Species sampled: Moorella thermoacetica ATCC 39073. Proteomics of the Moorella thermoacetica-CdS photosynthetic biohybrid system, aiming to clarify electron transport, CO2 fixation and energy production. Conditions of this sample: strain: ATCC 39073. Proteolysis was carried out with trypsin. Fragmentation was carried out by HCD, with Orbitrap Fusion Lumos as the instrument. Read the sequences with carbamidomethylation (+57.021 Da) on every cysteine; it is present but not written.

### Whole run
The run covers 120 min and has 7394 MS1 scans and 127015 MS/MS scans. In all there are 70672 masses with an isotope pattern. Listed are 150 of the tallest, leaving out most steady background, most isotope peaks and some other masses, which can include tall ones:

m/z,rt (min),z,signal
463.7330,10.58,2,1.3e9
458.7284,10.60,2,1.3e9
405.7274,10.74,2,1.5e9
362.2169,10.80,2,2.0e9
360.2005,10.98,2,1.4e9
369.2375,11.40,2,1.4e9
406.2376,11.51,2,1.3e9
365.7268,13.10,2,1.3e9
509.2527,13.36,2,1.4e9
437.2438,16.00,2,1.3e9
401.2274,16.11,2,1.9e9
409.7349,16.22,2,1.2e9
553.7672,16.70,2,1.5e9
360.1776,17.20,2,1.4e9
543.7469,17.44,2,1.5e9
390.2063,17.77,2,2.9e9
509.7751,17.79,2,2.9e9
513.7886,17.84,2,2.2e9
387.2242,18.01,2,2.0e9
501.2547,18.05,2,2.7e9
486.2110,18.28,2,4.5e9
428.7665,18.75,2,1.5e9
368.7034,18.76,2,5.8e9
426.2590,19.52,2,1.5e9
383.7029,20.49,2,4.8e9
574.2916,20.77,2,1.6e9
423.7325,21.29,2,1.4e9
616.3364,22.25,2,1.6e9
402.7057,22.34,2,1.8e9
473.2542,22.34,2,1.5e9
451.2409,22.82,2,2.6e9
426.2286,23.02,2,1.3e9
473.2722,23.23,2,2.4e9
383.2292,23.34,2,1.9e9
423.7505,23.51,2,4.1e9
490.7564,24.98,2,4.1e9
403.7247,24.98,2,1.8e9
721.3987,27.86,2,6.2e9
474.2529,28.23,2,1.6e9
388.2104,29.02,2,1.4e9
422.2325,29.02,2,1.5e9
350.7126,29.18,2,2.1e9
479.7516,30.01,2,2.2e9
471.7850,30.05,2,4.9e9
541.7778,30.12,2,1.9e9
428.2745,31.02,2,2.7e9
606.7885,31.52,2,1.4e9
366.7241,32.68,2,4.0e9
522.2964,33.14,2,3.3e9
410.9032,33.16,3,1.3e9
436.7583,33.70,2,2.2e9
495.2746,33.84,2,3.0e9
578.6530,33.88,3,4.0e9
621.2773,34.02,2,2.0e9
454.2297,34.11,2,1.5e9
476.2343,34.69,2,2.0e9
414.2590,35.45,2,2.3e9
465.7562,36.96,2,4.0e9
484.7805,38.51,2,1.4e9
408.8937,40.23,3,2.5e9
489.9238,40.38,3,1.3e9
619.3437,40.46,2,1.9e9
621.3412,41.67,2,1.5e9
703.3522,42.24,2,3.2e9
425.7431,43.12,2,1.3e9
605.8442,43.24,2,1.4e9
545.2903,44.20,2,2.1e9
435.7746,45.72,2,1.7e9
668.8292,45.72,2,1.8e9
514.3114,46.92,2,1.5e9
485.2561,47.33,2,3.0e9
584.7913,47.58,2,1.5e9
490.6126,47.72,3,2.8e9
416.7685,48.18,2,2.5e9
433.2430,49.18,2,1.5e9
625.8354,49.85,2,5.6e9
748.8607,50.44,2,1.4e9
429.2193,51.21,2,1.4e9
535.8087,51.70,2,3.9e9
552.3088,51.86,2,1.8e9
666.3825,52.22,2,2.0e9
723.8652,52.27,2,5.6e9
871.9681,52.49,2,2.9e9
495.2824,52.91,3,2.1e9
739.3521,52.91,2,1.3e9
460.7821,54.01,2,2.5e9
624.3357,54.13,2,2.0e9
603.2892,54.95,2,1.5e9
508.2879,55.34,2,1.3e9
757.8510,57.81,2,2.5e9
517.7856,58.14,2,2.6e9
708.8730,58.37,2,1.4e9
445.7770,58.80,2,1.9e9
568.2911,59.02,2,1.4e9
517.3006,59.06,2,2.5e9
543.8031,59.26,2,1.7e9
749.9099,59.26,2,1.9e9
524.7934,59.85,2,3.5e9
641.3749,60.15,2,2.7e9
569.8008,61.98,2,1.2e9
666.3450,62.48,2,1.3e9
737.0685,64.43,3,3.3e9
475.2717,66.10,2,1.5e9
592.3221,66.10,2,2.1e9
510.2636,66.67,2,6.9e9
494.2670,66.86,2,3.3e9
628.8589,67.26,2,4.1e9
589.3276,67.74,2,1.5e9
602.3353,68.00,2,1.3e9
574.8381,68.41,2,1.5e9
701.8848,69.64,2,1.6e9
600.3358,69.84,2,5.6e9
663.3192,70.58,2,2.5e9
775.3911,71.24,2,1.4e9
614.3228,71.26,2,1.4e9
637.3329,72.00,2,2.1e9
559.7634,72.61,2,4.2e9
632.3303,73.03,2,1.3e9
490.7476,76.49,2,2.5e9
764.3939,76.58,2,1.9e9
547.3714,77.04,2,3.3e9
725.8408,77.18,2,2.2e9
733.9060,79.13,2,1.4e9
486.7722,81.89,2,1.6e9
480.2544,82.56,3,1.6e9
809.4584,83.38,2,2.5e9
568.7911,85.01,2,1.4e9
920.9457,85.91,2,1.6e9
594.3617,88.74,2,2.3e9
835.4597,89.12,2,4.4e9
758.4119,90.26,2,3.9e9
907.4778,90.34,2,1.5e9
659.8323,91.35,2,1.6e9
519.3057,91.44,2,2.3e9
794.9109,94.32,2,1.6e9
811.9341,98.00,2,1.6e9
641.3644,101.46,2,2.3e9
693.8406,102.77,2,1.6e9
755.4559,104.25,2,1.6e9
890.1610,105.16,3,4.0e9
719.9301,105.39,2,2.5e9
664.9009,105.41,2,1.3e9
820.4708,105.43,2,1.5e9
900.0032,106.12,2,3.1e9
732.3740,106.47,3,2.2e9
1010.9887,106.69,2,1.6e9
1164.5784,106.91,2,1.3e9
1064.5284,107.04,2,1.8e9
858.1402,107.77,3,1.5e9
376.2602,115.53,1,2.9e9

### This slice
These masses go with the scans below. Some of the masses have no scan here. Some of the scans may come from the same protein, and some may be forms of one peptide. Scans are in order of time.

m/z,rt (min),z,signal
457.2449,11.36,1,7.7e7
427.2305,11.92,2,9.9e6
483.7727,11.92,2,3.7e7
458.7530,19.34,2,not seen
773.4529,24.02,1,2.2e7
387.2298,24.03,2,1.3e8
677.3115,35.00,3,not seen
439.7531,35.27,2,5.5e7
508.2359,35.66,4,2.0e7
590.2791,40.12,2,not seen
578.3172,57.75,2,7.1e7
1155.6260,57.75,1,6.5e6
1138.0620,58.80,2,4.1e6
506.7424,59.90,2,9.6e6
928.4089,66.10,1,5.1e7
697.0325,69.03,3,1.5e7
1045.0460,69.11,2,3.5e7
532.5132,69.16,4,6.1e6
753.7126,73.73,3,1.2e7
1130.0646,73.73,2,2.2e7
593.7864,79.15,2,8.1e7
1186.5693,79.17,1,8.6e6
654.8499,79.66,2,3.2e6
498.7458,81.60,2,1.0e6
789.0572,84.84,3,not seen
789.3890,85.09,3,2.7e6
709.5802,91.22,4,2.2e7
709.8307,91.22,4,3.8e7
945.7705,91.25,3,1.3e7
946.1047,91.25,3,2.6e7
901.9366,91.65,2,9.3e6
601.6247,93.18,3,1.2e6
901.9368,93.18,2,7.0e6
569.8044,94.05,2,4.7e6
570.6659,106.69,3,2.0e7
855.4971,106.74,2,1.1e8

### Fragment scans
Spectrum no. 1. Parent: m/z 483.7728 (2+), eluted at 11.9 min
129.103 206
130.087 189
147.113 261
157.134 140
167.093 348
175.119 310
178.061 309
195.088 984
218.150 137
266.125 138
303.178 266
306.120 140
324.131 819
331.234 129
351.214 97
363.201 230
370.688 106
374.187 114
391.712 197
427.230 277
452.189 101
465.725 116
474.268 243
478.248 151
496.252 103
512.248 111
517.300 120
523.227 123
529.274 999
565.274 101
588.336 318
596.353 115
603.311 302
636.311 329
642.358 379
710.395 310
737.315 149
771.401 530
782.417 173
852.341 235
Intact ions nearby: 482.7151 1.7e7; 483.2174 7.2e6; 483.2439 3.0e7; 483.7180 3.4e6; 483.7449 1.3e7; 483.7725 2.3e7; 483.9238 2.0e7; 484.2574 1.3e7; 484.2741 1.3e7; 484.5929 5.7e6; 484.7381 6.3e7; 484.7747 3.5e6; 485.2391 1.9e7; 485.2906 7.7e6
Peak annotations:
y1+ +K 147.113
y2+ +A 218.150
y3+ +L 331.234
y5+ +AD 517.300
y6+ +A 588.336
y7++ +H 363.201
y8+ +G 782.417
y8++ 391.712
y9++ +A 427.230
b7+ 636.311
y1-H2O+ 129.103
y1-NH3+ 130.087
a2+ 157.134
int. AGH 266.125
Best hit: IAGHAADLAK
How sure: 99%
Runners-up: nothing close
From: Phosphomethylpyrimidine synthase (thiC, Q2RIM5)
Probable co-eluting peptide: GHEIPEAGR [z=2] - y1+ 175.119, b2+ 195.088, y3+ 303.178, b3+ 324.131, y5+ 529.274, y6+ 642.358, y7+ 771.401

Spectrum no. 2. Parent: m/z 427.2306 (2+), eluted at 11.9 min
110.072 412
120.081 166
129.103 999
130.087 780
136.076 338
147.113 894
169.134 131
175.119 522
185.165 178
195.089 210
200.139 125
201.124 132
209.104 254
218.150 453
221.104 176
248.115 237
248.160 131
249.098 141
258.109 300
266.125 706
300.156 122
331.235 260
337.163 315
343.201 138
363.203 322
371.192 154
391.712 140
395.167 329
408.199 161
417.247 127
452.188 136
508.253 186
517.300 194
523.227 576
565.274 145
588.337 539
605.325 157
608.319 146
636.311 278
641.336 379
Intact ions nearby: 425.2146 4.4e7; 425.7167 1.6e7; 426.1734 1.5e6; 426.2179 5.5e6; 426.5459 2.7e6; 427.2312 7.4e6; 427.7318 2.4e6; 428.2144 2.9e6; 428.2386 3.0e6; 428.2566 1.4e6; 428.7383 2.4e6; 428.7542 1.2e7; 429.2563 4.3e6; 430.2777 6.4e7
Compared with scan 1, this peptide measures about 113.08 Da lighter. The two peak together, so the shorter may have broken off the longer in the ion source. The peaks in common include that scan's y1+, y2+, y3+, y5+, y6+, y7++ and y8++. Shifted by that mass: scan 1's b7+ to 523.227 (b6+ here).
Peak annotations:
y1+ +K 147.113
y2+ +A 218.150
y3+ +L 331.235
y5+ +AD 517.300
y6+ +A 588.337
y7++ +H 363.203
y8++ +G 391.712
b3+ +AGH 266.125
b4+ +A 337.163
b5+ +A 408.199
b6+ +D 523.227
b7+ +L 636.311
y1-H2O+ 129.103
y1-NH3+ 130.087
y2-H2O+ 200.139
y2-NH3+ 201.124
b3-H2O+ 248.115
a7+ 608.319
int. GH 195.089
int. HA 209.104
int. AAD 258.109
int. ADL 300.156
int. AADL 371.192
int. HAAD 395.167
imm(H) 110.072
Best hit: AGHAADLAK
How sure: 99%
Runners-up: nothing close
From: Phosphomethylpyrimidine synthase (thiC, Q2RIM5)

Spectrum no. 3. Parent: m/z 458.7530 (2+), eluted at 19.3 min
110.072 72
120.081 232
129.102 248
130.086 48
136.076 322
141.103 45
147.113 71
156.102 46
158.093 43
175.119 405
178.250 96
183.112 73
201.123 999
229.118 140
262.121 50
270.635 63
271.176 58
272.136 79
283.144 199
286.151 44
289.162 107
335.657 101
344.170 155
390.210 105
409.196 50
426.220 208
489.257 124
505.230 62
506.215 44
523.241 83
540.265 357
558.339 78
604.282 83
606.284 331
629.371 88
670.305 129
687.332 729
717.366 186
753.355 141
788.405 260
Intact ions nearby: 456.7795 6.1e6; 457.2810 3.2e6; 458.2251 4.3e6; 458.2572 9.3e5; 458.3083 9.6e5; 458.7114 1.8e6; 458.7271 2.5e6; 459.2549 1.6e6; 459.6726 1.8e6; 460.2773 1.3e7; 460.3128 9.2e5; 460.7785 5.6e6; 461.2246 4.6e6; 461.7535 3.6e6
Peak annotations:
y1+ +R 175.119
y3+ +WQ 489.257
y4+ +D 604.282
y5+ +L 717.366
y6+ +A 788.405
y1-NH3+ 158.093
y2-NH3+ 286.151
b2-NH3+ 183.112
Best hit: KALDWQR
How sure: 99%
Runners-up: nothing close
From: Phosphomethylpyrimidine synthase (thiC, Q2RIM5)

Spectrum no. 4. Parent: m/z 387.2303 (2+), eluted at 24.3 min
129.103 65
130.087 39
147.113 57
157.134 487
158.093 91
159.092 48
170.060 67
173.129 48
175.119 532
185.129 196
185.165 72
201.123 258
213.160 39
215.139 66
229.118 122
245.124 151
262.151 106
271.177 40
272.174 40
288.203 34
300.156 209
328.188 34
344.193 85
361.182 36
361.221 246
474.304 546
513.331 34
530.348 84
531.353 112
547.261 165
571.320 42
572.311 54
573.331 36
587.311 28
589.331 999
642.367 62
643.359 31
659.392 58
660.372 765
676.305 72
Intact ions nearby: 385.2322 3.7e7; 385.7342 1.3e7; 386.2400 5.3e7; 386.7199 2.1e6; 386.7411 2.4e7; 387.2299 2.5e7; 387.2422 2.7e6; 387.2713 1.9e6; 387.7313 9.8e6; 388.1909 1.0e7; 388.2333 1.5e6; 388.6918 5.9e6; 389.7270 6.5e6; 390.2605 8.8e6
Peak annotations:
y1+ +R 175.119
y2+ +S 262.151
y3+ +V 361.221
y4+ +I 474.304
y5+ +D 589.331
y6+ +A 660.372
b2+ +LA 185.129
b3+ +D 300.156
y1-NH3+ 158.093
y2-NH3+ 245.124
y3-NH3+ 344.193
y5-H2O+ 571.320
a2+ 157.134
int. IV-CO 185.165
int. DI-CO 201.123
int. IV 213.160
int. DI 229.118
int. DIV 328.188
Best hit: LADIVSR
How sure: 99%
Runners-up: nothing close
From: Phosphomethylpyrimidine synthase (thiC, Q2RIM5)

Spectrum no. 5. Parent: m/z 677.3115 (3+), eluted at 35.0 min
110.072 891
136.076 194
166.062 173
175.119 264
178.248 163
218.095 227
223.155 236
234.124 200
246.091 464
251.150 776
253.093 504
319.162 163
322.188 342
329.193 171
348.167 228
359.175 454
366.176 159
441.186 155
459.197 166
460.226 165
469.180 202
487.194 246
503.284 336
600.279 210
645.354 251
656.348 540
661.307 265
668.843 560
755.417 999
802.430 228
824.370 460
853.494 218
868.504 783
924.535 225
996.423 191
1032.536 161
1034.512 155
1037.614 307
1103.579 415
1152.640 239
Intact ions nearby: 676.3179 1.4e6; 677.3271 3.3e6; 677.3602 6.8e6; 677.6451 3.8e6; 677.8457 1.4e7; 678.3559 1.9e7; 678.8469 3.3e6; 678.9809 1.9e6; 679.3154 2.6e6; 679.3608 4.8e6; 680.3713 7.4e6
Peak annotations:
y1+ +R 175.119
y5+ 661.307
y6+ +Y 824.370
y8+ +PL 1034.512
b8+ 996.423
y7-H2O++ 460.226
imm(H) 110.072
imm(Y) 136.076
Best hit: MLHNEQENPLYAHYDR
How sure: 85%
Runners-up: nothing close
From: Phosphomethylpyrimidine synthase (thiC, Q2RIM5)

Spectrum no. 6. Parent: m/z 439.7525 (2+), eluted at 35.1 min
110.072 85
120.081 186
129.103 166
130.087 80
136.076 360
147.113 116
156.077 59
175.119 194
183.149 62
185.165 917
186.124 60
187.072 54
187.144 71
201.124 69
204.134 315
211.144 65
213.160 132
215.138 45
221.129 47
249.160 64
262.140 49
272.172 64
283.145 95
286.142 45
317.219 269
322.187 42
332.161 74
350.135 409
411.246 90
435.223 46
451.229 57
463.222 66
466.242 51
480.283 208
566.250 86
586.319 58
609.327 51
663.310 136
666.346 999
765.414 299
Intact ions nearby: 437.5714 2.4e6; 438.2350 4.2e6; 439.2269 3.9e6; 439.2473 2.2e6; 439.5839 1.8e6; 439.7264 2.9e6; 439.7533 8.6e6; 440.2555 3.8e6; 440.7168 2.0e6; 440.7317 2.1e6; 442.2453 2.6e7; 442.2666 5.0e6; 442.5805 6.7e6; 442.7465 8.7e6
Peak annotations:
y1+ +K 147.113
y2+ +G 204.134
y3+ +L 317.219
y4+ +Y 480.283
y5+ +E 609.327
y6+ +G 666.346
y7+ +V 765.414
b2+ +LV 213.160
y1-H2O+ 129.103
y1-NH3+ 130.087
y2-H2O+ 186.124
a2+ 185.165
int. GE 187.072
int. VGE 286.142
int. GEY 350.135
int. GEYL 463.222
imm(Y) 136.076
Best hit: LVGEYLGK
How sure: 99%
Runners-up: nothing close
From: Phosphomethylpyrimidine synthase (thiC, Q2RIM5)

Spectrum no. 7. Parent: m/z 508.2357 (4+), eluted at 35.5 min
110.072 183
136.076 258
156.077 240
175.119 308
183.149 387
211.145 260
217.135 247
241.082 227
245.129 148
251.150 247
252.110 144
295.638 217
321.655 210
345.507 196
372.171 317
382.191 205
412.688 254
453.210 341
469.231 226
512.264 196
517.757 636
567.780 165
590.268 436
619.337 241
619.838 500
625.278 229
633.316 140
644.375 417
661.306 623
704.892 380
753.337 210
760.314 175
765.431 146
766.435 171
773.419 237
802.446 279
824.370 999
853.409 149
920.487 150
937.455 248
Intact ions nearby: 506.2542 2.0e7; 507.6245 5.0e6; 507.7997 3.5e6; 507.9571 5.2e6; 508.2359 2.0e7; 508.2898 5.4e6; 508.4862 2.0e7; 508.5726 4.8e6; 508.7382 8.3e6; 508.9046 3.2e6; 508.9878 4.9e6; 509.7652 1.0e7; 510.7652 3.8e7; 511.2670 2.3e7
The same neutral mass as scan 5, at another charge and at about the same time. Recurring here: that scan's y1+, y5+ and y6+.
Peak annotations:
y1+ +R 175.119
y3+ +YD 453.210
y4+ +H 590.268
y4++ 295.638
y5+ +A 661.306
y6+ +Y 824.370
y6++ 412.688
y7+ +L 937.455
y7++ 469.231
y8++ +P 517.757
y8+++ 345.507
b3+ +MLH 382.191
b5+ +NE 625.278
b6+ +Q 753.337
a2+ 217.135
int. PL-CO 183.149
int. PL 211.145
int. LH 251.150
int. HN 252.110
imm(H) 110.072
imm(Y) 136.076
Best hit: MLHNEQENPLYAHYDR
How sure: 99%
Runners-up: nothing close
From: Phosphomethylpyrimidine synthase (thiC, Q2RIM5)

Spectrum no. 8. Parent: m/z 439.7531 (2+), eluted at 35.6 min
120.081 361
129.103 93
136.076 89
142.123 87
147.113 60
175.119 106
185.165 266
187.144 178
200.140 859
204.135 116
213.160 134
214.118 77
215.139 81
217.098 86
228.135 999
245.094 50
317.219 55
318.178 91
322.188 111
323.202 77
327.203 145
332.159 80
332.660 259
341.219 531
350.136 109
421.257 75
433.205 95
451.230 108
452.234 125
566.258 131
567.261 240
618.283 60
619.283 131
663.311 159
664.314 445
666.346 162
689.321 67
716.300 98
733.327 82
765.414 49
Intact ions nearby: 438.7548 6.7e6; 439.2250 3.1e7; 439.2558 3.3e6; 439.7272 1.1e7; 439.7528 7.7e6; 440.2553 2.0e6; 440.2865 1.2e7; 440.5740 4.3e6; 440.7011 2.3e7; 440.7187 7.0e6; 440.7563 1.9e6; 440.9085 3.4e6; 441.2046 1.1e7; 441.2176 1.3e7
Same precursor as scan 6. Shared peaks include scan 6's b2+, y1+, y2+, y3+, y6+ and y7+.
Peak annotations:
y1+ +K 147.113
y2+ +G 204.135
y3+ +L 317.219
y6+ +GEY 666.346
y7+ +V 765.414
b2+ +LV 213.160
y1-H2O+ 129.103
a2+ 185.165
imm(Y) 136.076
Best hit: LVGEYLGK
How sure: 80%
Runners-up: nothing close
From: Phosphomethylpyrimidine synthase (thiC, Q2RIM5), if the peptide is right

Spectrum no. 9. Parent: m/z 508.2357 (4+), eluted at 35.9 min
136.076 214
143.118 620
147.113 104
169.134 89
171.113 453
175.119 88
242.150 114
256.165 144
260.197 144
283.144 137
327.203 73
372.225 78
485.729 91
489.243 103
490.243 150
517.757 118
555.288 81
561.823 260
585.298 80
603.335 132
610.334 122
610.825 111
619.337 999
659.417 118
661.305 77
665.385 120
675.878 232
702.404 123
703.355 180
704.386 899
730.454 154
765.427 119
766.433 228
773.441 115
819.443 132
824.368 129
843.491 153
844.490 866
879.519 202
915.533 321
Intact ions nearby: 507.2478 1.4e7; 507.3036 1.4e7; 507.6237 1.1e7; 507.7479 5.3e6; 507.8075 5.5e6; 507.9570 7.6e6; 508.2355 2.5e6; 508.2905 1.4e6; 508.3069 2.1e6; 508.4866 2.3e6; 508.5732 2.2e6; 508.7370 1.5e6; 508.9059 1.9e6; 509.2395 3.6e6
The same precursor as scan 7 and at about the same time. Shared peaks include that scan's y1+, y5+, y6+ and y8++.
Peak annotations:
y1+ +R 175.119
y5+ 661.305
y6+ +Y 824.368
y8++ +PL 517.757
imm(Y) 136.076
Best hit: MLHNEQENPLYAHYDR
How sure: 80%
Runners-up: nothing close
From: Phosphomethylpyrimidine synthase (thiC, Q2RIM5), if the peptide is right

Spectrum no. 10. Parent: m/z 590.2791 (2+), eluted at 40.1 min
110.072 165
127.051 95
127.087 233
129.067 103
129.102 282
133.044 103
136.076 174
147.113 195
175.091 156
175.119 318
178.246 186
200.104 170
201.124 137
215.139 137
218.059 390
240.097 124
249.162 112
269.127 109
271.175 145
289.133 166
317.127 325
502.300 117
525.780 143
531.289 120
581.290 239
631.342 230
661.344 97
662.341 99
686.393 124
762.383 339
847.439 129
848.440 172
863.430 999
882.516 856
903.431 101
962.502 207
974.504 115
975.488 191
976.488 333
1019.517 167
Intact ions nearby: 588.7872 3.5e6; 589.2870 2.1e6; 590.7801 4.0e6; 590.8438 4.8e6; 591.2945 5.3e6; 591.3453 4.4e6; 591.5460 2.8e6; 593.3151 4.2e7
Peak annotations:
y1+ +R 175.119
y4+ +VVE 502.300
y5+ +E 631.342
y6+ +M 762.383
y7+ +T 863.430
y8+ +V 962.502
y9+ +G 1019.517
b2+ +CG 218.059
b3+ +V 317.127
a1+ 133.044
a3+ 289.133
Best hit: CGVTMEVVER
How sure: 99%
Runners-up: nothing close
From: Phosphomethylpyrimidine synthase (thiC, Q2RIM5)

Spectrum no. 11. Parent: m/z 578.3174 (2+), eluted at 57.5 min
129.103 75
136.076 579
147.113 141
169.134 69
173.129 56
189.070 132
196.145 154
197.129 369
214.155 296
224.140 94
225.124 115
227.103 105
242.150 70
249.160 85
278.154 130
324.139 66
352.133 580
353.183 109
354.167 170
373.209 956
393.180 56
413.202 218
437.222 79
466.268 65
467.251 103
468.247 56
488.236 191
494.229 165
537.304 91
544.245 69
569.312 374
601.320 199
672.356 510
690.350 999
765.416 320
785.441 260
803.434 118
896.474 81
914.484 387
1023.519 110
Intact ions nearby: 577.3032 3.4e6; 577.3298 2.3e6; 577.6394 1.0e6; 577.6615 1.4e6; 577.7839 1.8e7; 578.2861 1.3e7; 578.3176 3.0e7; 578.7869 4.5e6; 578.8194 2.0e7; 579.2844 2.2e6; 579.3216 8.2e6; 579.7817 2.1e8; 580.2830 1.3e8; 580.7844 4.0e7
Peak annotations:
y1+ +K 147.113
y3+ +PE 373.209
y4+ +D 488.236
y5+ +L 601.320
y6+ +A 672.356
y7+ +L 785.441
y8+ +E 914.484
b2+ +QI 242.150
y1-H2O+ 129.103
y8-H2O+ 896.474
b2-H2O+ 224.140
b2-NH3+ 225.124
b3-H2O+ 353.183
b3-NH3+ 354.167
b4-H2O+ 466.268
b4-NH3+ 467.251
b5-H2O+ 537.304
b7-H2O+ 765.416
a2+ 214.155
prec-H2O++ 569.312
int. PE 227.103
Best hit: QIELALDPEK
How sure: 99%
Runners-up: nothing close
From: Phosphomethylpyrimidine synthase (thiC, Q2RIM5)
Probable co-eluting peptide: MGYIPVTDMK [z=2] - b2+ 189.070, y2+ 278.154, b3+ 352.133, y3+ 393.180, y4+ 494.229, y6+ 690.350, y7+ 803.434, y9+ 1023.519

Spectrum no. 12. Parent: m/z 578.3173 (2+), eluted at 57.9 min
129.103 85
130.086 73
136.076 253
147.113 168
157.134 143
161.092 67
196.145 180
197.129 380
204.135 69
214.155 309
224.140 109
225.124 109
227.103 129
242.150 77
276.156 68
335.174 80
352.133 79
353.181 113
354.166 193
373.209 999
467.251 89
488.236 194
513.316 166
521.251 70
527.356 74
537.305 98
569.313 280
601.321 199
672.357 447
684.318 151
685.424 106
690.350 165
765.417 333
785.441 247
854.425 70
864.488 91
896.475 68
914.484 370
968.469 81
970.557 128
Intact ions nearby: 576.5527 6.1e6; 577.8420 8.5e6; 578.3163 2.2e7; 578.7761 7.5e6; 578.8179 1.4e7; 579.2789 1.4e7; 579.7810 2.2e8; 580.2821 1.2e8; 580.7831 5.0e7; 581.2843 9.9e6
The same precursor as scan 11 and at about the same time. The peaks in common include scan 11's b2+, y1+, y3+, y4+, y5+, y6+, y7+ and y8+.
Peak annotations:
y1+ +K 147.113
y2+ +E 276.156
y3+ +P 373.209
y4+ +D 488.236
y5+ +L 601.321
y6+ +A 672.357
y7+ +L 785.441
y8+ +E 914.484
b2+ +QI 242.150
y1-H2O+ 129.103
y1-NH3+ 130.086
y8-H2O+ 896.475
b2-H2O+ 224.140
b2-NH3+ 225.124
b3-H2O+ 353.181
b3-NH3+ 354.166
b4-NH3+ 467.251
b5-H2O+ 537.305
b7-H2O+ 765.417
a2+ 214.155
prec-H2O++ 569.313
int. PE 227.103
Best hit: QIELALDPEK
How sure: 99%
Runners-up: nothing close
From: Phosphomethylpyrimidine synthase (thiC, Q2RIM5)

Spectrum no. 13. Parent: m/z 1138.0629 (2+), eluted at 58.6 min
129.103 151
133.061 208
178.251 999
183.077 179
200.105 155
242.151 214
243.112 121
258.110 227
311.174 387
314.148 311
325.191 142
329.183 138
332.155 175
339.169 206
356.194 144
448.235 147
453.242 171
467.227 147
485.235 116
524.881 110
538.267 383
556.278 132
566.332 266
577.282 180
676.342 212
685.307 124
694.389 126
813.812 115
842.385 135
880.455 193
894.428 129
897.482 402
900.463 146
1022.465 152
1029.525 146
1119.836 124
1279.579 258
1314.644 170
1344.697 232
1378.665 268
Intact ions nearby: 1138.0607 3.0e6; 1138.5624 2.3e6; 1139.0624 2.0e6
Peak annotations:
y1+ +N 133.061
y3+ +QA 332.155
y8+ 897.482
y13+ 1344.697
b3+ +EAG 258.110
b5+ +VQ 485.235
b6+ +A 556.278
b13+ 1279.579
b14+ +V 1378.665
y3-H2O+ 314.148
y8-NH3+ 880.455
y20-NH3++ 1029.525
b2-H2O+ 183.077
b4-H2O+ 339.169
b5-H2O+ 467.227
b6-H2O+ 538.267
b7-H2O+ 685.307
b14-CH4SO+ 1314.644
int. QA 200.105
int. QI 242.151
int. NQ 243.112
int. PLN 325.191
int. LNQ 356.194
int. PLNQI 566.332
int. PLNQIQ 694.389
Best hit: EAGVQAM[Oxidation]VEGPGHVPLNQIQAN
How sure: 90%
Runners-up: nothing close
From: Phosphomethylpyrimidine synthase (thiC, Q2RIM5)

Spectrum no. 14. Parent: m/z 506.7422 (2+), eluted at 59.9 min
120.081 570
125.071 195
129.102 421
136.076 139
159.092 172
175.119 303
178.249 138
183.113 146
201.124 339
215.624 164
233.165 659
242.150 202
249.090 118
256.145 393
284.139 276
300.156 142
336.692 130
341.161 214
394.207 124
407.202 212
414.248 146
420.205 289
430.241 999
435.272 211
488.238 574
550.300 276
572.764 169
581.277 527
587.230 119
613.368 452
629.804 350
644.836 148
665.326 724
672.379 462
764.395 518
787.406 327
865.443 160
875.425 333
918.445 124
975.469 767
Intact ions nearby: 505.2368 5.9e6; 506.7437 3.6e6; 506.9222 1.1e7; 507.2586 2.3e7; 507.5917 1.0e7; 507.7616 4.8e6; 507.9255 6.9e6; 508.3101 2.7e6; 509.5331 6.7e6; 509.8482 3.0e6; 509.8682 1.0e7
Peak annotations:
y1+ +R 175.119
y3+ +LF 435.272
y4+ +D 550.300
y5+ +D 665.326
y6+ +V 764.395
y7+ +T 865.443
b2+ +M[Oxidation]T 249.090
imm(F) 120.081
Best hit: M[Oxidation]TVDDLFR
How sure: 99%
Runners-up: nothing close
From: Phosphomethylpyrimidine synthase (thiC, Q2RIM5)
Probable co-eluting peptide: FLPWGMDGGKPGTR [z=3] - y4+ 430.241, y7+ 672.379, y8+ 787.406, y9+ 918.445, y10+ 975.469

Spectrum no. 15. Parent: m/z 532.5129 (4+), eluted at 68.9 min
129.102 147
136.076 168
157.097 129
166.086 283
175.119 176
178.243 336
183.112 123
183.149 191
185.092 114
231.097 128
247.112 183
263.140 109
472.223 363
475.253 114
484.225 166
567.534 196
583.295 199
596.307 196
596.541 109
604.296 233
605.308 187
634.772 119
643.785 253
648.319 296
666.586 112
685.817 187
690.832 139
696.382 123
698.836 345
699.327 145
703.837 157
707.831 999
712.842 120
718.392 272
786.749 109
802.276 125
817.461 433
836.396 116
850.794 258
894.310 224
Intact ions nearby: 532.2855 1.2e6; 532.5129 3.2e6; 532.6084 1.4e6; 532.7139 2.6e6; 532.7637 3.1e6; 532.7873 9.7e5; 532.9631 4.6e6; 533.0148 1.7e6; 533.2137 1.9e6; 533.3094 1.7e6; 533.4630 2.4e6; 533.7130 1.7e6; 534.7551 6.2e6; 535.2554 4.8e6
Peak annotations:
y4+ 475.253
y12++ 707.831
y15++ +GTV 836.396
b2+ +SP 185.092
y1-H2O+ 129.102
y12-H2O++ 698.836
y12-NH3++ 699.327
b7-H2O+ 596.307
a2+ 157.097
imm(Y) 136.076
Best hit: SPATVGTVPIYQATVEAQEK and a calcium ion in place of two protons (+37.947 Da), position not fixed by the fragments
How sure: 40%
Runners-up: nothing close
From: Phosphomethylpyrimidine synthase (thiC, Q2RIM5), if the peptide is right

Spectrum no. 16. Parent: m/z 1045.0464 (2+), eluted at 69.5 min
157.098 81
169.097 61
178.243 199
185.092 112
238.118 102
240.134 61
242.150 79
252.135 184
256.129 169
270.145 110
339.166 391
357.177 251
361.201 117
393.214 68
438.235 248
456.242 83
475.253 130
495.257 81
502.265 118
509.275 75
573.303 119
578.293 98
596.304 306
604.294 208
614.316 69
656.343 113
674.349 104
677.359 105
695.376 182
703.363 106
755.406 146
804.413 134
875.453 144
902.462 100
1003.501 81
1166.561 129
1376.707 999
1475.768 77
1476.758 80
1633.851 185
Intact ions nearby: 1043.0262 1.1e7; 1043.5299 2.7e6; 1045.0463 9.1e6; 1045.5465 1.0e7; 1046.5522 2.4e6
Peak annotations:
y4+ 475.253
y5+ +E 604.294
y6+ +V 703.363
y7+ +T 804.413
y8+ +A 875.453
y9+ +Q 1003.501
y10+ +Y 1166.561
y12+ +PI 1376.707
y13+ +V 1475.768
y15+ +GT 1633.851
b2+ +SP 185.092
b3+ +A 256.129
b4+ +T 357.177
b5+ +V 456.242
b7+ +GT 614.316
b3-H2O+ 238.118
b4-H2O+ 339.166
b5-H2O+ 438.235
b6-H2O+ 495.257
b7-H2O+ 596.304
b8-H2O+ 695.376
a2+ 157.098
int. PA 169.097
int. PAT-H2O 252.135
int. PAT 270.145
int. PIYQ 502.265
int. PIYQA 573.303
int. PIYQAT 674.349
Best hit: SPATVGTVPIYQATVEAQEK
How sure: 99%
Runners-up: nothing close
From: Phosphomethylpyrimidine synthase (thiC, Q2RIM5)

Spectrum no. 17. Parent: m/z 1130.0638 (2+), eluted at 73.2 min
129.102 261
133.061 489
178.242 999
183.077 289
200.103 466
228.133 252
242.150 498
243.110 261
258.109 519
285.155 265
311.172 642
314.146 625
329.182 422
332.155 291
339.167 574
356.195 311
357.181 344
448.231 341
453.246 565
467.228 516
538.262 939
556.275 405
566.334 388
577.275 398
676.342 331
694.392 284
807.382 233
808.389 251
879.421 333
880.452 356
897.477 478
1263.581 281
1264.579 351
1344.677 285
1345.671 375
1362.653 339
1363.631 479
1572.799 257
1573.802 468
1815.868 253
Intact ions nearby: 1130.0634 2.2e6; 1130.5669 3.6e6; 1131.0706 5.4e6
Compared with scan 13, this peptide measures about 16.00 Da lighter. Shared peaks include scan 13's b3+, b6+, y1+, y3+, y8+ and y13+. Shifted by that mass: scan 13's b13+ to 1263.581, b14+ to 1362.653.
Peak annotations:
y1+ +N 133.061
y3+ +QA 332.155
y8+ 897.477
y13+ 1344.677
b3+ +EAG 258.109
b4+ +V 357.181
b6+ +QA 556.275
b13+ 1263.581
b14+ +V 1362.653
b16+ +PL 1572.799
y3-H2O+ 314.146
y8-NH3+ 880.452
y17-NH3++ 879.421
b2-H2O+ 183.077
b4-H2O+ 339.167
b5-H2O+ 467.228
b6-H2O+ 538.262
a4+ 329.182
int. QA 200.103
int. VQ 228.133
int. QI 242.150
int. NQ 243.110
int. GVQ 285.155
int. LNQ 356.195
int. PLNQ 453.246
int. PLNQI 566.334
int. PLNQIQ 694.392
b13+ isotope 1264.579
y13+ isotope 1345.671
b16+ isotope 1573.802
Best hit: EAGVQAMVEGPGHVPLNQIQAN
How sure: 90%
Runners-up: nothing close
From: Phosphomethylpyrimidine synthase (thiC, Q2RIM5)

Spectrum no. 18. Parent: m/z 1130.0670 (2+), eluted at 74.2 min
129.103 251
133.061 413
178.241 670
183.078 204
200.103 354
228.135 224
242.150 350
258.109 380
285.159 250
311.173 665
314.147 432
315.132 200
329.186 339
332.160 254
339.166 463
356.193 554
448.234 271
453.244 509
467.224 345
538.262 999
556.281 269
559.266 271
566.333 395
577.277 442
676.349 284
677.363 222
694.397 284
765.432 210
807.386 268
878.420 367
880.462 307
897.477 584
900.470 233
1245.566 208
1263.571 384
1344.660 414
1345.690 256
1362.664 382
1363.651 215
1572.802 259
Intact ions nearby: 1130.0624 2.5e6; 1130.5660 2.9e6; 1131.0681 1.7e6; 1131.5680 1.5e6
Same precursor as scan 17. The peaks in common include that scan's b3+, b6+, b13+, b14+, b16+, y1+, y3+ and y8+.
Peak annotations:
y1+ +N 133.061
y3+ +QA 332.160
y8+ 897.477
b3+ +EAG 258.109
b6+ +VQA 556.281
b13+ 1263.571
b14+ +V 1362.664
b16+ +PL 1572.802
y3-H2O+ 314.147
y3-NH3+ 315.132
y8-NH3+ 880.462
b2-H2O+ 183.078
b4-H2O+ 339.166
b5-H2O+ 467.224
b6-H2O+ 538.262
b13-H2O+ 1245.566
b14-H2O+ 1344.660
int. QA 200.103
int. VQ 228.135
int. QI 242.150
int. GVQ 285.159
int. LNQ 356.193
int. PLNQI 566.333
int. PLNQIQ 694.397
Best hit: EAGVQAMVEGPGHVPLNQIQAN
How sure: 90%
Runners-up: nothing close
From: Phosphomethylpyrimidine synthase (thiC, Q2RIM5)

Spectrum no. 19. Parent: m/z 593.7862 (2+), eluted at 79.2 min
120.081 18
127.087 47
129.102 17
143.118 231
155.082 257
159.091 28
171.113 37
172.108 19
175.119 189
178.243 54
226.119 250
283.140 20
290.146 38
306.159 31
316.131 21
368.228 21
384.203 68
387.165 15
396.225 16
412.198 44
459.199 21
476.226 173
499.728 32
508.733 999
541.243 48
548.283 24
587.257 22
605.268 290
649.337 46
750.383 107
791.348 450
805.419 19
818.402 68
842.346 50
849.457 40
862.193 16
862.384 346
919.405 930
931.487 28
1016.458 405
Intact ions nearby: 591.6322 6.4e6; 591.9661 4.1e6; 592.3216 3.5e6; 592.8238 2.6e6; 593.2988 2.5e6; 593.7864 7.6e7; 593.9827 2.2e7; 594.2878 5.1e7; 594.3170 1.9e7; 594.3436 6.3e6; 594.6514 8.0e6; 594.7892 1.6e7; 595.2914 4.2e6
Peak annotations:
y1+ +R 175.119
y2+ +D 290.146
y3+ +W 476.226
y4+ +E 605.268
y5+ +W 791.348
y6+ +A 862.384
y7+ +G 919.405
y8+ +P 1016.458
y8++ 508.733
b2+ +GL 171.113
b5+ +PGA 396.225
y3-NH3+ 459.199
y4-H2O+ 587.257
y8-H2O++ 499.728
a2+ 143.118
a5+ 368.228
int. PG-CO 127.087
int. PG 155.082
int. PGA 226.119
int. WE 316.131
int. AWE 387.165
int. PGAW 412.198
int. PGAWE 541.243
imm(W) 159.091
Best hit: GLPGAWEWDR
How sure: 99%
Runners-up: nothing close
From: Phosphomethylpyrimidine synthase (thiC, Q2RIM5)
Probable co-eluting peptide: LGFKDEQIVTTLEMR [z=3] - y2+ 306.159, y4+ 548.283, y5+ 649.337, y6+ 750.383, b7+ 818.402, b8+ 931.487

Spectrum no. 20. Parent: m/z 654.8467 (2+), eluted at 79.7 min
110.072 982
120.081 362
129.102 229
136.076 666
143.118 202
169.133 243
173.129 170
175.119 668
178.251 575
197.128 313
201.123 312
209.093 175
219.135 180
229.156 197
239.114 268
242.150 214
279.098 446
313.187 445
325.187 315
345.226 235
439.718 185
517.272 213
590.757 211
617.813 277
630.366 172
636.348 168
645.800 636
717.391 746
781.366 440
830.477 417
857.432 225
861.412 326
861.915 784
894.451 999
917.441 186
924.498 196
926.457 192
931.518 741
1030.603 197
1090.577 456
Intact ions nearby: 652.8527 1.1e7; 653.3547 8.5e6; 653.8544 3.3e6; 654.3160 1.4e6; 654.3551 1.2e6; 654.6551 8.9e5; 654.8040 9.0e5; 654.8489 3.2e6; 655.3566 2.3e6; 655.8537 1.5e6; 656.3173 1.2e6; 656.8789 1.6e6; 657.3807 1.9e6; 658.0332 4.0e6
Peak annotations:
y1+ +R 175.119
y3+ +GL 345.226
y5+ +GD 517.272
y6+ +L 630.366
y7+ +S 717.391
y8+ +L 830.477
y9+ +T 931.518
y10+ +V 1030.603
b2+ +YD 279.098
imm(Y) 136.076
Best hit: YDVTLSLGDGLR
How sure: 99%
Runners-up: nothing close
From: Phosphomethylpyrimidine synthase (thiC, Q2RIM5)

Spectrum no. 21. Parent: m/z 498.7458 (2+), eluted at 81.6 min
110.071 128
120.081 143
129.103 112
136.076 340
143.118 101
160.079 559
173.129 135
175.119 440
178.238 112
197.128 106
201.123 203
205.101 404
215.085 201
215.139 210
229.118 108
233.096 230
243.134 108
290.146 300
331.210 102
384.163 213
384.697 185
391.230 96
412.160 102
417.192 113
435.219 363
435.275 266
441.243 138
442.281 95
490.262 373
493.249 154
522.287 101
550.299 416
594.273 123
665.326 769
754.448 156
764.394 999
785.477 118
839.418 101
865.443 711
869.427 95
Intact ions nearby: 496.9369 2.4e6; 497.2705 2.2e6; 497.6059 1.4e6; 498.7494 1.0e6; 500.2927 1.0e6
Compared with scan 14, this peptide measures about 15.99 Da lighter. The peaks in common include that scan's y1+, y3+, y4+, y5+, y6+ and y7+. Shifted by that mass: that scan's b2+ to 233.096.
Peak annotations:
y1+ +R 175.119
y3+ +LF 435.275
y4+ +D 550.299
y5+ +D 665.326
y6+ +V 764.394
y7+ +T 865.443
b2+ +MT 233.096
b2-H2O+ 215.085
a2+ 205.101
int. TV-CO 173.129
int. TV 201.123
int. DL 229.118
imm(F) 120.081
Best hit: MTVDDLFR
How sure: 99%
Runners-up: nothing close
From: Phosphomethylpyrimidine synthase (thiC, Q2RIM5)

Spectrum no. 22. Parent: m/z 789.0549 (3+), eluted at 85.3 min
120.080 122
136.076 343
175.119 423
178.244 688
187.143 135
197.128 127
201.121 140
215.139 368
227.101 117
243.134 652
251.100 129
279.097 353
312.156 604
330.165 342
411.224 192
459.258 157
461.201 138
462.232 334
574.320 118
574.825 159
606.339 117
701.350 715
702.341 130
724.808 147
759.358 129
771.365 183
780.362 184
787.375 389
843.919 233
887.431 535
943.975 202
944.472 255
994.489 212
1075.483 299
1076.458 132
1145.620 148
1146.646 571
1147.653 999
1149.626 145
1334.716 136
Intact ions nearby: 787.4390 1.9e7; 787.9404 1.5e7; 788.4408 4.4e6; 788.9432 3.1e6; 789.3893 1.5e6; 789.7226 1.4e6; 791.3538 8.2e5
Peak annotations:
y1+ +R 175.119
y4+ +ATD 462.232
y10+ 1075.483
y13++ +GLR 701.350
y15++ +GD 787.375
y16++ +L 843.919
y17++ +S 887.431
y18++ +L 943.975
y19++ +T 994.489
b2+ +YD 279.097
a2+ 251.100
imm(Y) 136.076
y18++ isotope 944.472
Best hit: YDVTLSLGDGLRPGCLADATDR
How sure: 99%
Runners-up: nothing close
From: Phosphomethylpyrimidine synthase (thiC, Q2RIM5)

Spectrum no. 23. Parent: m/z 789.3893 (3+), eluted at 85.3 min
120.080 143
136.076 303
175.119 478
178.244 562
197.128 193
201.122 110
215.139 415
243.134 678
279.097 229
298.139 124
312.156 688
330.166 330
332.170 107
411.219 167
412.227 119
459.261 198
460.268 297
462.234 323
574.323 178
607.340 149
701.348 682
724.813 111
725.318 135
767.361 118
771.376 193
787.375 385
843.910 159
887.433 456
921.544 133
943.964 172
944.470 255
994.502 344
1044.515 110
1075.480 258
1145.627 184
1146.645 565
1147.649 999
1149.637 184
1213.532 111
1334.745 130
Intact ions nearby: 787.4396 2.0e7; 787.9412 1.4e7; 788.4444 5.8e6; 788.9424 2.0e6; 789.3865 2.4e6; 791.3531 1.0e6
Peak annotations:
y1+ +R 175.119
y4+ +ATD 462.234
y10+ 1075.480
y13++ +GLR 701.348
y15++ +GD 787.375
y16++ +L 843.910
y17++ +S 887.433
y18++ +L 943.964
y19++ +T 994.502
b2+ +YD 279.097
imm(Y) 136.076
y18++ isotope 944.470
Best hit: YDVTLSLGDGLRPGCLADATDR picked at isotope +1
How sure: 90%
Runners-up: nothing close
From: Phosphomethylpyrimidine synthase (thiC, Q2RIM5)

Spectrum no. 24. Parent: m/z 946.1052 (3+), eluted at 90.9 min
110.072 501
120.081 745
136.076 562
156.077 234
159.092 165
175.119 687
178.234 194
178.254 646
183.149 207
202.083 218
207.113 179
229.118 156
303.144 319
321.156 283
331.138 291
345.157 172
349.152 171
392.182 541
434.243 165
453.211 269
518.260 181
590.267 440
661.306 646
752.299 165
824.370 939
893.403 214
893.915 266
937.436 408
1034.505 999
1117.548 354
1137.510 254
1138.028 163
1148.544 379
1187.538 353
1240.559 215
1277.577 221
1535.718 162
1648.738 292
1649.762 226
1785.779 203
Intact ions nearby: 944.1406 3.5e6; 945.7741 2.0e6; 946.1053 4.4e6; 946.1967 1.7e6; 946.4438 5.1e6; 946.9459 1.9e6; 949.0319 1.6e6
Peak annotations:
y1+ +R 175.119
y3+ +YD 453.211
y4+ +H 590.267
y5+ +A 661.306
y6+ +Y 824.370
y8+ +PL 1034.505
y9+ +N 1148.544
y13+ 1648.738
y14++ +H 893.403
y19++ 1187.538
b3+ +GGS 202.083
b4+ +F 349.152
b4-H2O+ 331.138
a4+ 321.156
int. TGW 345.157
imm(H) 110.072
imm(F) 120.081
imm(Y) 136.076
imm(W) 159.092
Best hit: GGSFLTGWMLHNEQENPLYAHYDR picked at isotope +1
How sure: 99%
Runners-up: nothing close
From: Phosphomethylpyrimidine synthase (thiC, Q2RIM5)

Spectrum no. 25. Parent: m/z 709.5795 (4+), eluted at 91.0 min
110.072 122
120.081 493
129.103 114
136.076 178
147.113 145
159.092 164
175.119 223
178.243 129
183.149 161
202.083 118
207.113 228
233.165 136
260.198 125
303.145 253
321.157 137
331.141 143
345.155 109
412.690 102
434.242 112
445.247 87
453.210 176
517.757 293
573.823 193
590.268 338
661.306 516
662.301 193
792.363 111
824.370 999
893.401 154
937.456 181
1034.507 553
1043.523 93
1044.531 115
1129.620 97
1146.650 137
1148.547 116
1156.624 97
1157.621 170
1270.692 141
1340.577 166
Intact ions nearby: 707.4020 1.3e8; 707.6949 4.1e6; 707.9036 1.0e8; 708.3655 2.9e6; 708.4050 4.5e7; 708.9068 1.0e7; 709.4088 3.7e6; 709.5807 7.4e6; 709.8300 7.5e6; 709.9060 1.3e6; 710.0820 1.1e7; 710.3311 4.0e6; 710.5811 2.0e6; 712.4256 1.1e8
Relative to scan 7, the neutral mass is about 805.38 Da heavier. The peaks in common include that scan's y1+, y3+, y4+, y5+, y6+, y6++, y7+ and y8++.
Peak annotations:
y1+ +R 175.119
y3+ +YD 453.210
y4+ +H 590.268
y5+ +A 661.306
y6+ +Y 824.370
y6++ 412.690
y7+ +L 937.456
y8+ +P 1034.507
y8++ 517.757
y9+ +N 1148.547
y14++ 893.401
b3+ +GGS 202.083
b4-H2O+ 331.141
int. TGW 345.155
int. PLYA 445.247
imm(H) 110.072
imm(F) 120.081
imm(Y) 136.076
imm(W) 159.092
Best hit: GGSFLTGWMLHNEQENPLYAHYDR
How sure: 90%
Runners-up: nothing close
From: Phosphomethylpyrimidine synthase (thiC, Q2RIM5)

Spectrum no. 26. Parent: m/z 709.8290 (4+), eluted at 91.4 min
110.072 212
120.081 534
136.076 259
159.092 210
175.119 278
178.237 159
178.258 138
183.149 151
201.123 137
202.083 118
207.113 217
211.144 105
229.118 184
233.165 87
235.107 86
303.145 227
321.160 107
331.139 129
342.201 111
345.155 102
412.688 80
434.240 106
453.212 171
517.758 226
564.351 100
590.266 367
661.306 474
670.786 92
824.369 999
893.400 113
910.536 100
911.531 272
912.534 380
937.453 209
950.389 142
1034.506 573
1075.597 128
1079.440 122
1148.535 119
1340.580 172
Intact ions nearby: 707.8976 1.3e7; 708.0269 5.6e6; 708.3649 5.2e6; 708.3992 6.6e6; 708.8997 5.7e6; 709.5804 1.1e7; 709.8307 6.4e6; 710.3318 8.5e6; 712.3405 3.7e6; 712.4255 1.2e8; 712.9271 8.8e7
Peak annotations:
y1+ +R 175.119
y3+ +YD 453.212
y4+ +H 590.266
y5+ +A 661.306
y6+ +Y 824.369
y6++ 412.688
y7+ +L 937.453
y8+ +P 1034.506
y8++ 517.758
y14++ 893.400
b3+ +GGS 202.083
b4-H2O+ 331.139
int. PL-CO 183.149
int. SF-CO 207.113
int. PL 211.144
int. SF 235.107
int. TGW 345.155
imm(H) 110.072
imm(F) 120.081
imm(Y) 136.076
imm(W) 159.092
Best hit: GGSFLTGWMLHNEQENPLYAHYDR picked at isotope +1
How sure: 90%
Runners-up: nothing close
From: Phosphomethylpyrimidine synthase (thiC, Q2RIM5)

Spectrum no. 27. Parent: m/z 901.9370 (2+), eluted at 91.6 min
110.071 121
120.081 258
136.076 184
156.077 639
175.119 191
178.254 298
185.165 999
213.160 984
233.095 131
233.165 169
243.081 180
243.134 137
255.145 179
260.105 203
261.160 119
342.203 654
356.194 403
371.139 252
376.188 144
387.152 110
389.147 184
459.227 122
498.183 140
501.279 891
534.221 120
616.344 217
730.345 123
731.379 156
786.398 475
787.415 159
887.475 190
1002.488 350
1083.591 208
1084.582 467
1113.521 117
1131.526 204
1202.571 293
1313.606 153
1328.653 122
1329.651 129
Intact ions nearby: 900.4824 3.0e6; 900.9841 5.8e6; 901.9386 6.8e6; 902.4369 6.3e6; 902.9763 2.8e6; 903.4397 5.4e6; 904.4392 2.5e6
Peak annotations:
y1+ +H 156.077
y2+ +V 255.145
y3+ +T 356.194
y5+ +FI 616.344
y6+ +D 731.379
y9+ +DGV 1002.488
y10+ +E 1131.526
y11+ +A 1202.571
b2+ +VI 213.160
b3+ +E 342.203
y10-H2O+ 1113.521
y12-NH3+ 1313.606
a2+ 185.165
int. FI-CO 233.165
int. IE 243.134
int. MQ 260.105
int. FI 261.160
int. EMQ-H2O 371.139
int. DFI 376.188
int. DGVD 387.152
int. EMQ 389.147
imm(H) 110.071
imm(F) 120.081
Best hit: VIEMQAEDGVDFITVH
How sure: 99%
Runners-up: nothing close
From: Phosphomethylpyrimidine synthase (thiC, Q2RIM5)

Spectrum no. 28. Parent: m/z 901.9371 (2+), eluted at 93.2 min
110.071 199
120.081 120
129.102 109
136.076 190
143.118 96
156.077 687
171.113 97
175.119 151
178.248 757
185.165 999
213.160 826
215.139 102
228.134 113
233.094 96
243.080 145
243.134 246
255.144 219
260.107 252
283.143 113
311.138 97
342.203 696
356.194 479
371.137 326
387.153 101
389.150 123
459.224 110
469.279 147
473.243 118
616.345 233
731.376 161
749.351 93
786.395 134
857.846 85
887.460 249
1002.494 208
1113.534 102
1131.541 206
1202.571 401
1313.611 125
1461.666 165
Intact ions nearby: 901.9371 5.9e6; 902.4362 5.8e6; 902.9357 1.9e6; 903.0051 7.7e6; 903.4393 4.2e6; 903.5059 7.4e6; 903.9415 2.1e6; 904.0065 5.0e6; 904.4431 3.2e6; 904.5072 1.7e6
The same precursor as scan 27, but 2 min later. Recurring here: scan 27's y1+, y2+, y3+, y5+, y6+, y9+, y10+ and y11+.
Peak annotations:
y1+ +H 156.077
y2+ +V 255.144
y3+ +T 356.194
y4+ +I 469.279
y5+ +F 616.345
y6+ +D 731.376
y8+ +GV 887.460
y9+ +D 1002.494
y10+ +E 1131.541
y11+ +A 1202.571
y13+ +MQ 1461.666
b2+ +VI 213.160
b3+ +E 342.203
b4+ +M 473.243
y10-H2O+ 1113.534
y12-NH3+ 1313.611
a2+ 185.165
int. IT 215.139
int. IE 243.134
int. MQ 260.107
int. EMQ-H2O 371.137
int. DGVD 387.153
int. EMQ 389.150
imm(H) 110.071
imm(F) 120.081
Best hit: VIEMQAEDGVDFITVH
How sure: 99%
Runners-up: nothing close
From: Phosphomethylpyrimidine synthase (thiC, Q2RIM5)

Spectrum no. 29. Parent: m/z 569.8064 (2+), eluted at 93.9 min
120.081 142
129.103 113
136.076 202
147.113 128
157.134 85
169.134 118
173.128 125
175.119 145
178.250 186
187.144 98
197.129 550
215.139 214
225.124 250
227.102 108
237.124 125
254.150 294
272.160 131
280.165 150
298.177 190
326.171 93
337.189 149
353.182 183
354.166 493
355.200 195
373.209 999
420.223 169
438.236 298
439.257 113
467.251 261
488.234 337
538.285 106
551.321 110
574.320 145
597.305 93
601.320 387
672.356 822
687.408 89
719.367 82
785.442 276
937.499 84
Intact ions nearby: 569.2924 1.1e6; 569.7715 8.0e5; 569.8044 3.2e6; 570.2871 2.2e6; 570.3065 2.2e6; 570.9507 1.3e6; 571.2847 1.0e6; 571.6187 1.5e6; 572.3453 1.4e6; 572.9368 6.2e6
Compared with scan 12, the neutral mass is about 17.02 Da lighter. Recurring here: that scan's y1+, y3+, y4+, y5+, y6+ and y7+. Shifted by that mass: scan 12's b2+ to 225.124.
Peak annotations:
y1+ +K 147.113
y3+ +PE 373.209
y4+ +D 488.234
y5+ +L 601.320
y6+ +A 672.356
y7+ +L 785.442
b2+ +[Gln->pyro-Glu]-QI 225.124
b3+ +E 354.166
b4+ +L 467.251
b5+ +A 538.285
y1-H2O+ 129.103
y3-H2O+ 355.200
a2+ 197.129
a3+ 326.171
a4+ 439.257
int. PE 227.102
Best hit: [Gln->pyro-Glu]-QIELALDPEK
How sure: 99%
Runners-up: nothing close
From: Phosphomethylpyrimidine synthase (thiC, Q2RIM5)

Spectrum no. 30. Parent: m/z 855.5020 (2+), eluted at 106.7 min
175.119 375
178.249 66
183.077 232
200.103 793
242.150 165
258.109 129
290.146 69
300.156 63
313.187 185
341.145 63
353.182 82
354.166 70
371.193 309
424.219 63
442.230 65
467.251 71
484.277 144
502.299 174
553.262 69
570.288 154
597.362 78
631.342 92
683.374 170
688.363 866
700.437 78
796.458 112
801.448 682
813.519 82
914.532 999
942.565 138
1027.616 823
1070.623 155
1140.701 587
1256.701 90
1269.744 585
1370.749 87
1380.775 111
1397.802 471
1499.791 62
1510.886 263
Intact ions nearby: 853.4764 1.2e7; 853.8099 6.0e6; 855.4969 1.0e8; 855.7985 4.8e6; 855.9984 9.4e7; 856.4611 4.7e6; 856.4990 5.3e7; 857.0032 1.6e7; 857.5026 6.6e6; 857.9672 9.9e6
Peak annotations:
y1+ +R 175.119
y2+ +D 290.146
y4+ +LV 502.299
y5+ +E 631.342
y6+ +G 688.363
y7+ +L 801.448
y8+ +I 914.532
y9+ +I 1027.616
y10+ +L 1140.701
y11+ +E 1269.744
y12+ +Q 1397.802
y13+ +I 1510.886
b2+ +AQ 200.103
b3+ +I 313.187
b5+ +QE 570.288
b6+ +L 683.374
b7+ +I 796.458
y12-NH3+ 1380.775
b2-NH3+ 183.077
b4-NH3+ 424.219
b5-NH3+ 553.262
int. QI 242.150
int. QE 258.109
int. LGE 300.156
int. IQE-H2O 353.182
int. IQE 371.193
int. IQEL 484.277
Best hit: AQIQELIILGELVDR
How sure: 90%
Runners-up: nothing close
From: Phosphomethylpyrimidine synthase (thiC, Q2RIM5)

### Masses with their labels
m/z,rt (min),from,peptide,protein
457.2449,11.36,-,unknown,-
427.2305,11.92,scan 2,AGHAADLAK,thiC
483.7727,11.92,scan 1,IAGHAADLAK,thiC
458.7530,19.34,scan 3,KALDWQR,thiC
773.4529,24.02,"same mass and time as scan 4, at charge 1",LADIVSR,thiC
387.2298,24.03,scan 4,LADIVSR,thiC
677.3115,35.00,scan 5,MLHNEQENPLYAHYDR,thiC
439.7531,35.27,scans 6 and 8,LVGEYLGK,thiC
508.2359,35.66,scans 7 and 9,MLHNEQENPLYAHYDR,thiC
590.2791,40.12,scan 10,CGVTMEVVER,thiC
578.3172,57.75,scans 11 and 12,QIELALDPEK,thiC
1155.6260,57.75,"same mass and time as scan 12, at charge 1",QIELALDPEK,thiC
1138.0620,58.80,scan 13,EAGVQAM[Oxidation]VEGPGHVPLNQIQAN,thiC
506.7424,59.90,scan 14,M[Oxidation]TVDDLFR,thiC
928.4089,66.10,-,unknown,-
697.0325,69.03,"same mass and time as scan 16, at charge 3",SPATVGTVPIYQATVEAQEK,thiC
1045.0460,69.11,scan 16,SPATVGTVPIYQATVEAQEK,thiC
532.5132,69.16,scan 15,"SPATVGTVPIYQATVEAQEK plus a calcium ion in place of two protons (+37.947 Da), site not determined (only a guess)","thiC, if the peptide is right"
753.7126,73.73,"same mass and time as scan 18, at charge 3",EAGVQAMVEGPGHVPLNQIQAN,thiC
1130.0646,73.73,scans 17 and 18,EAGVQAMVEGPGHVPLNQIQAN,thiC
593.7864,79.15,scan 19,GLPGAWEWDR,thiC
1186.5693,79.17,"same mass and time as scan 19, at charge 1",GLPGAWEWDR,thiC
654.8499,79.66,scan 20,YDVTLSLGDGLR,thiC
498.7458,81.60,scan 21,MTVDDLFR,thiC
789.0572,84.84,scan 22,YDVTLSLGDGLRPGCLADATDR,thiC
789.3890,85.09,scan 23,YDVTLSLGDGLRPGCLADATDR picked at isotope +1,thiC
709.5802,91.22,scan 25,GGSFLTGWMLHNEQENPLYAHYDR,thiC
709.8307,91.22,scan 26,GGSFLTGWMLHNEQENPLYAHYDR picked at isotope +1,thiC
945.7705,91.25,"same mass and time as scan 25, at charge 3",GGSFLTGWMLHNEQENPLYAHYDR,thiC
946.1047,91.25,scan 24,GGSFLTGWMLHNEQENPLYAHYDR picked at isotope +1,thiC
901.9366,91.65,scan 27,VIEMQAEDGVDFITVH,thiC
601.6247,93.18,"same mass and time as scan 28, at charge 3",VIEMQAEDGVDFITVH,thiC
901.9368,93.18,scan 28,VIEMQAEDGVDFITVH,thiC
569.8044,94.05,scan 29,[Gln->pyro-Glu]-QIELALDPEK,thiC
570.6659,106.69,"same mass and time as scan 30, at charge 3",AQIQELIILGELVDR,thiC
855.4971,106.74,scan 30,AQIQELIILGELVDR,thiC

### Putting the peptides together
- Scans 1, 2, 3, 4, 5, 6, 7, 10, 11, 12, 13, 14, 16, 17, 18, 19, 20, 21, 22, 23, 24, 25, 26, 27, 28, 29 and 30: 17 peptides of Phosphomethylpyrimidine synthase (thiC, Q2RIM5). These scans cover residues 114-133, 140-173, 180-210, 218-254, 257-278, 351-370, 377-393 and 420-427 of its 432 residues. Scans 8, 9 and 15 may belong here too.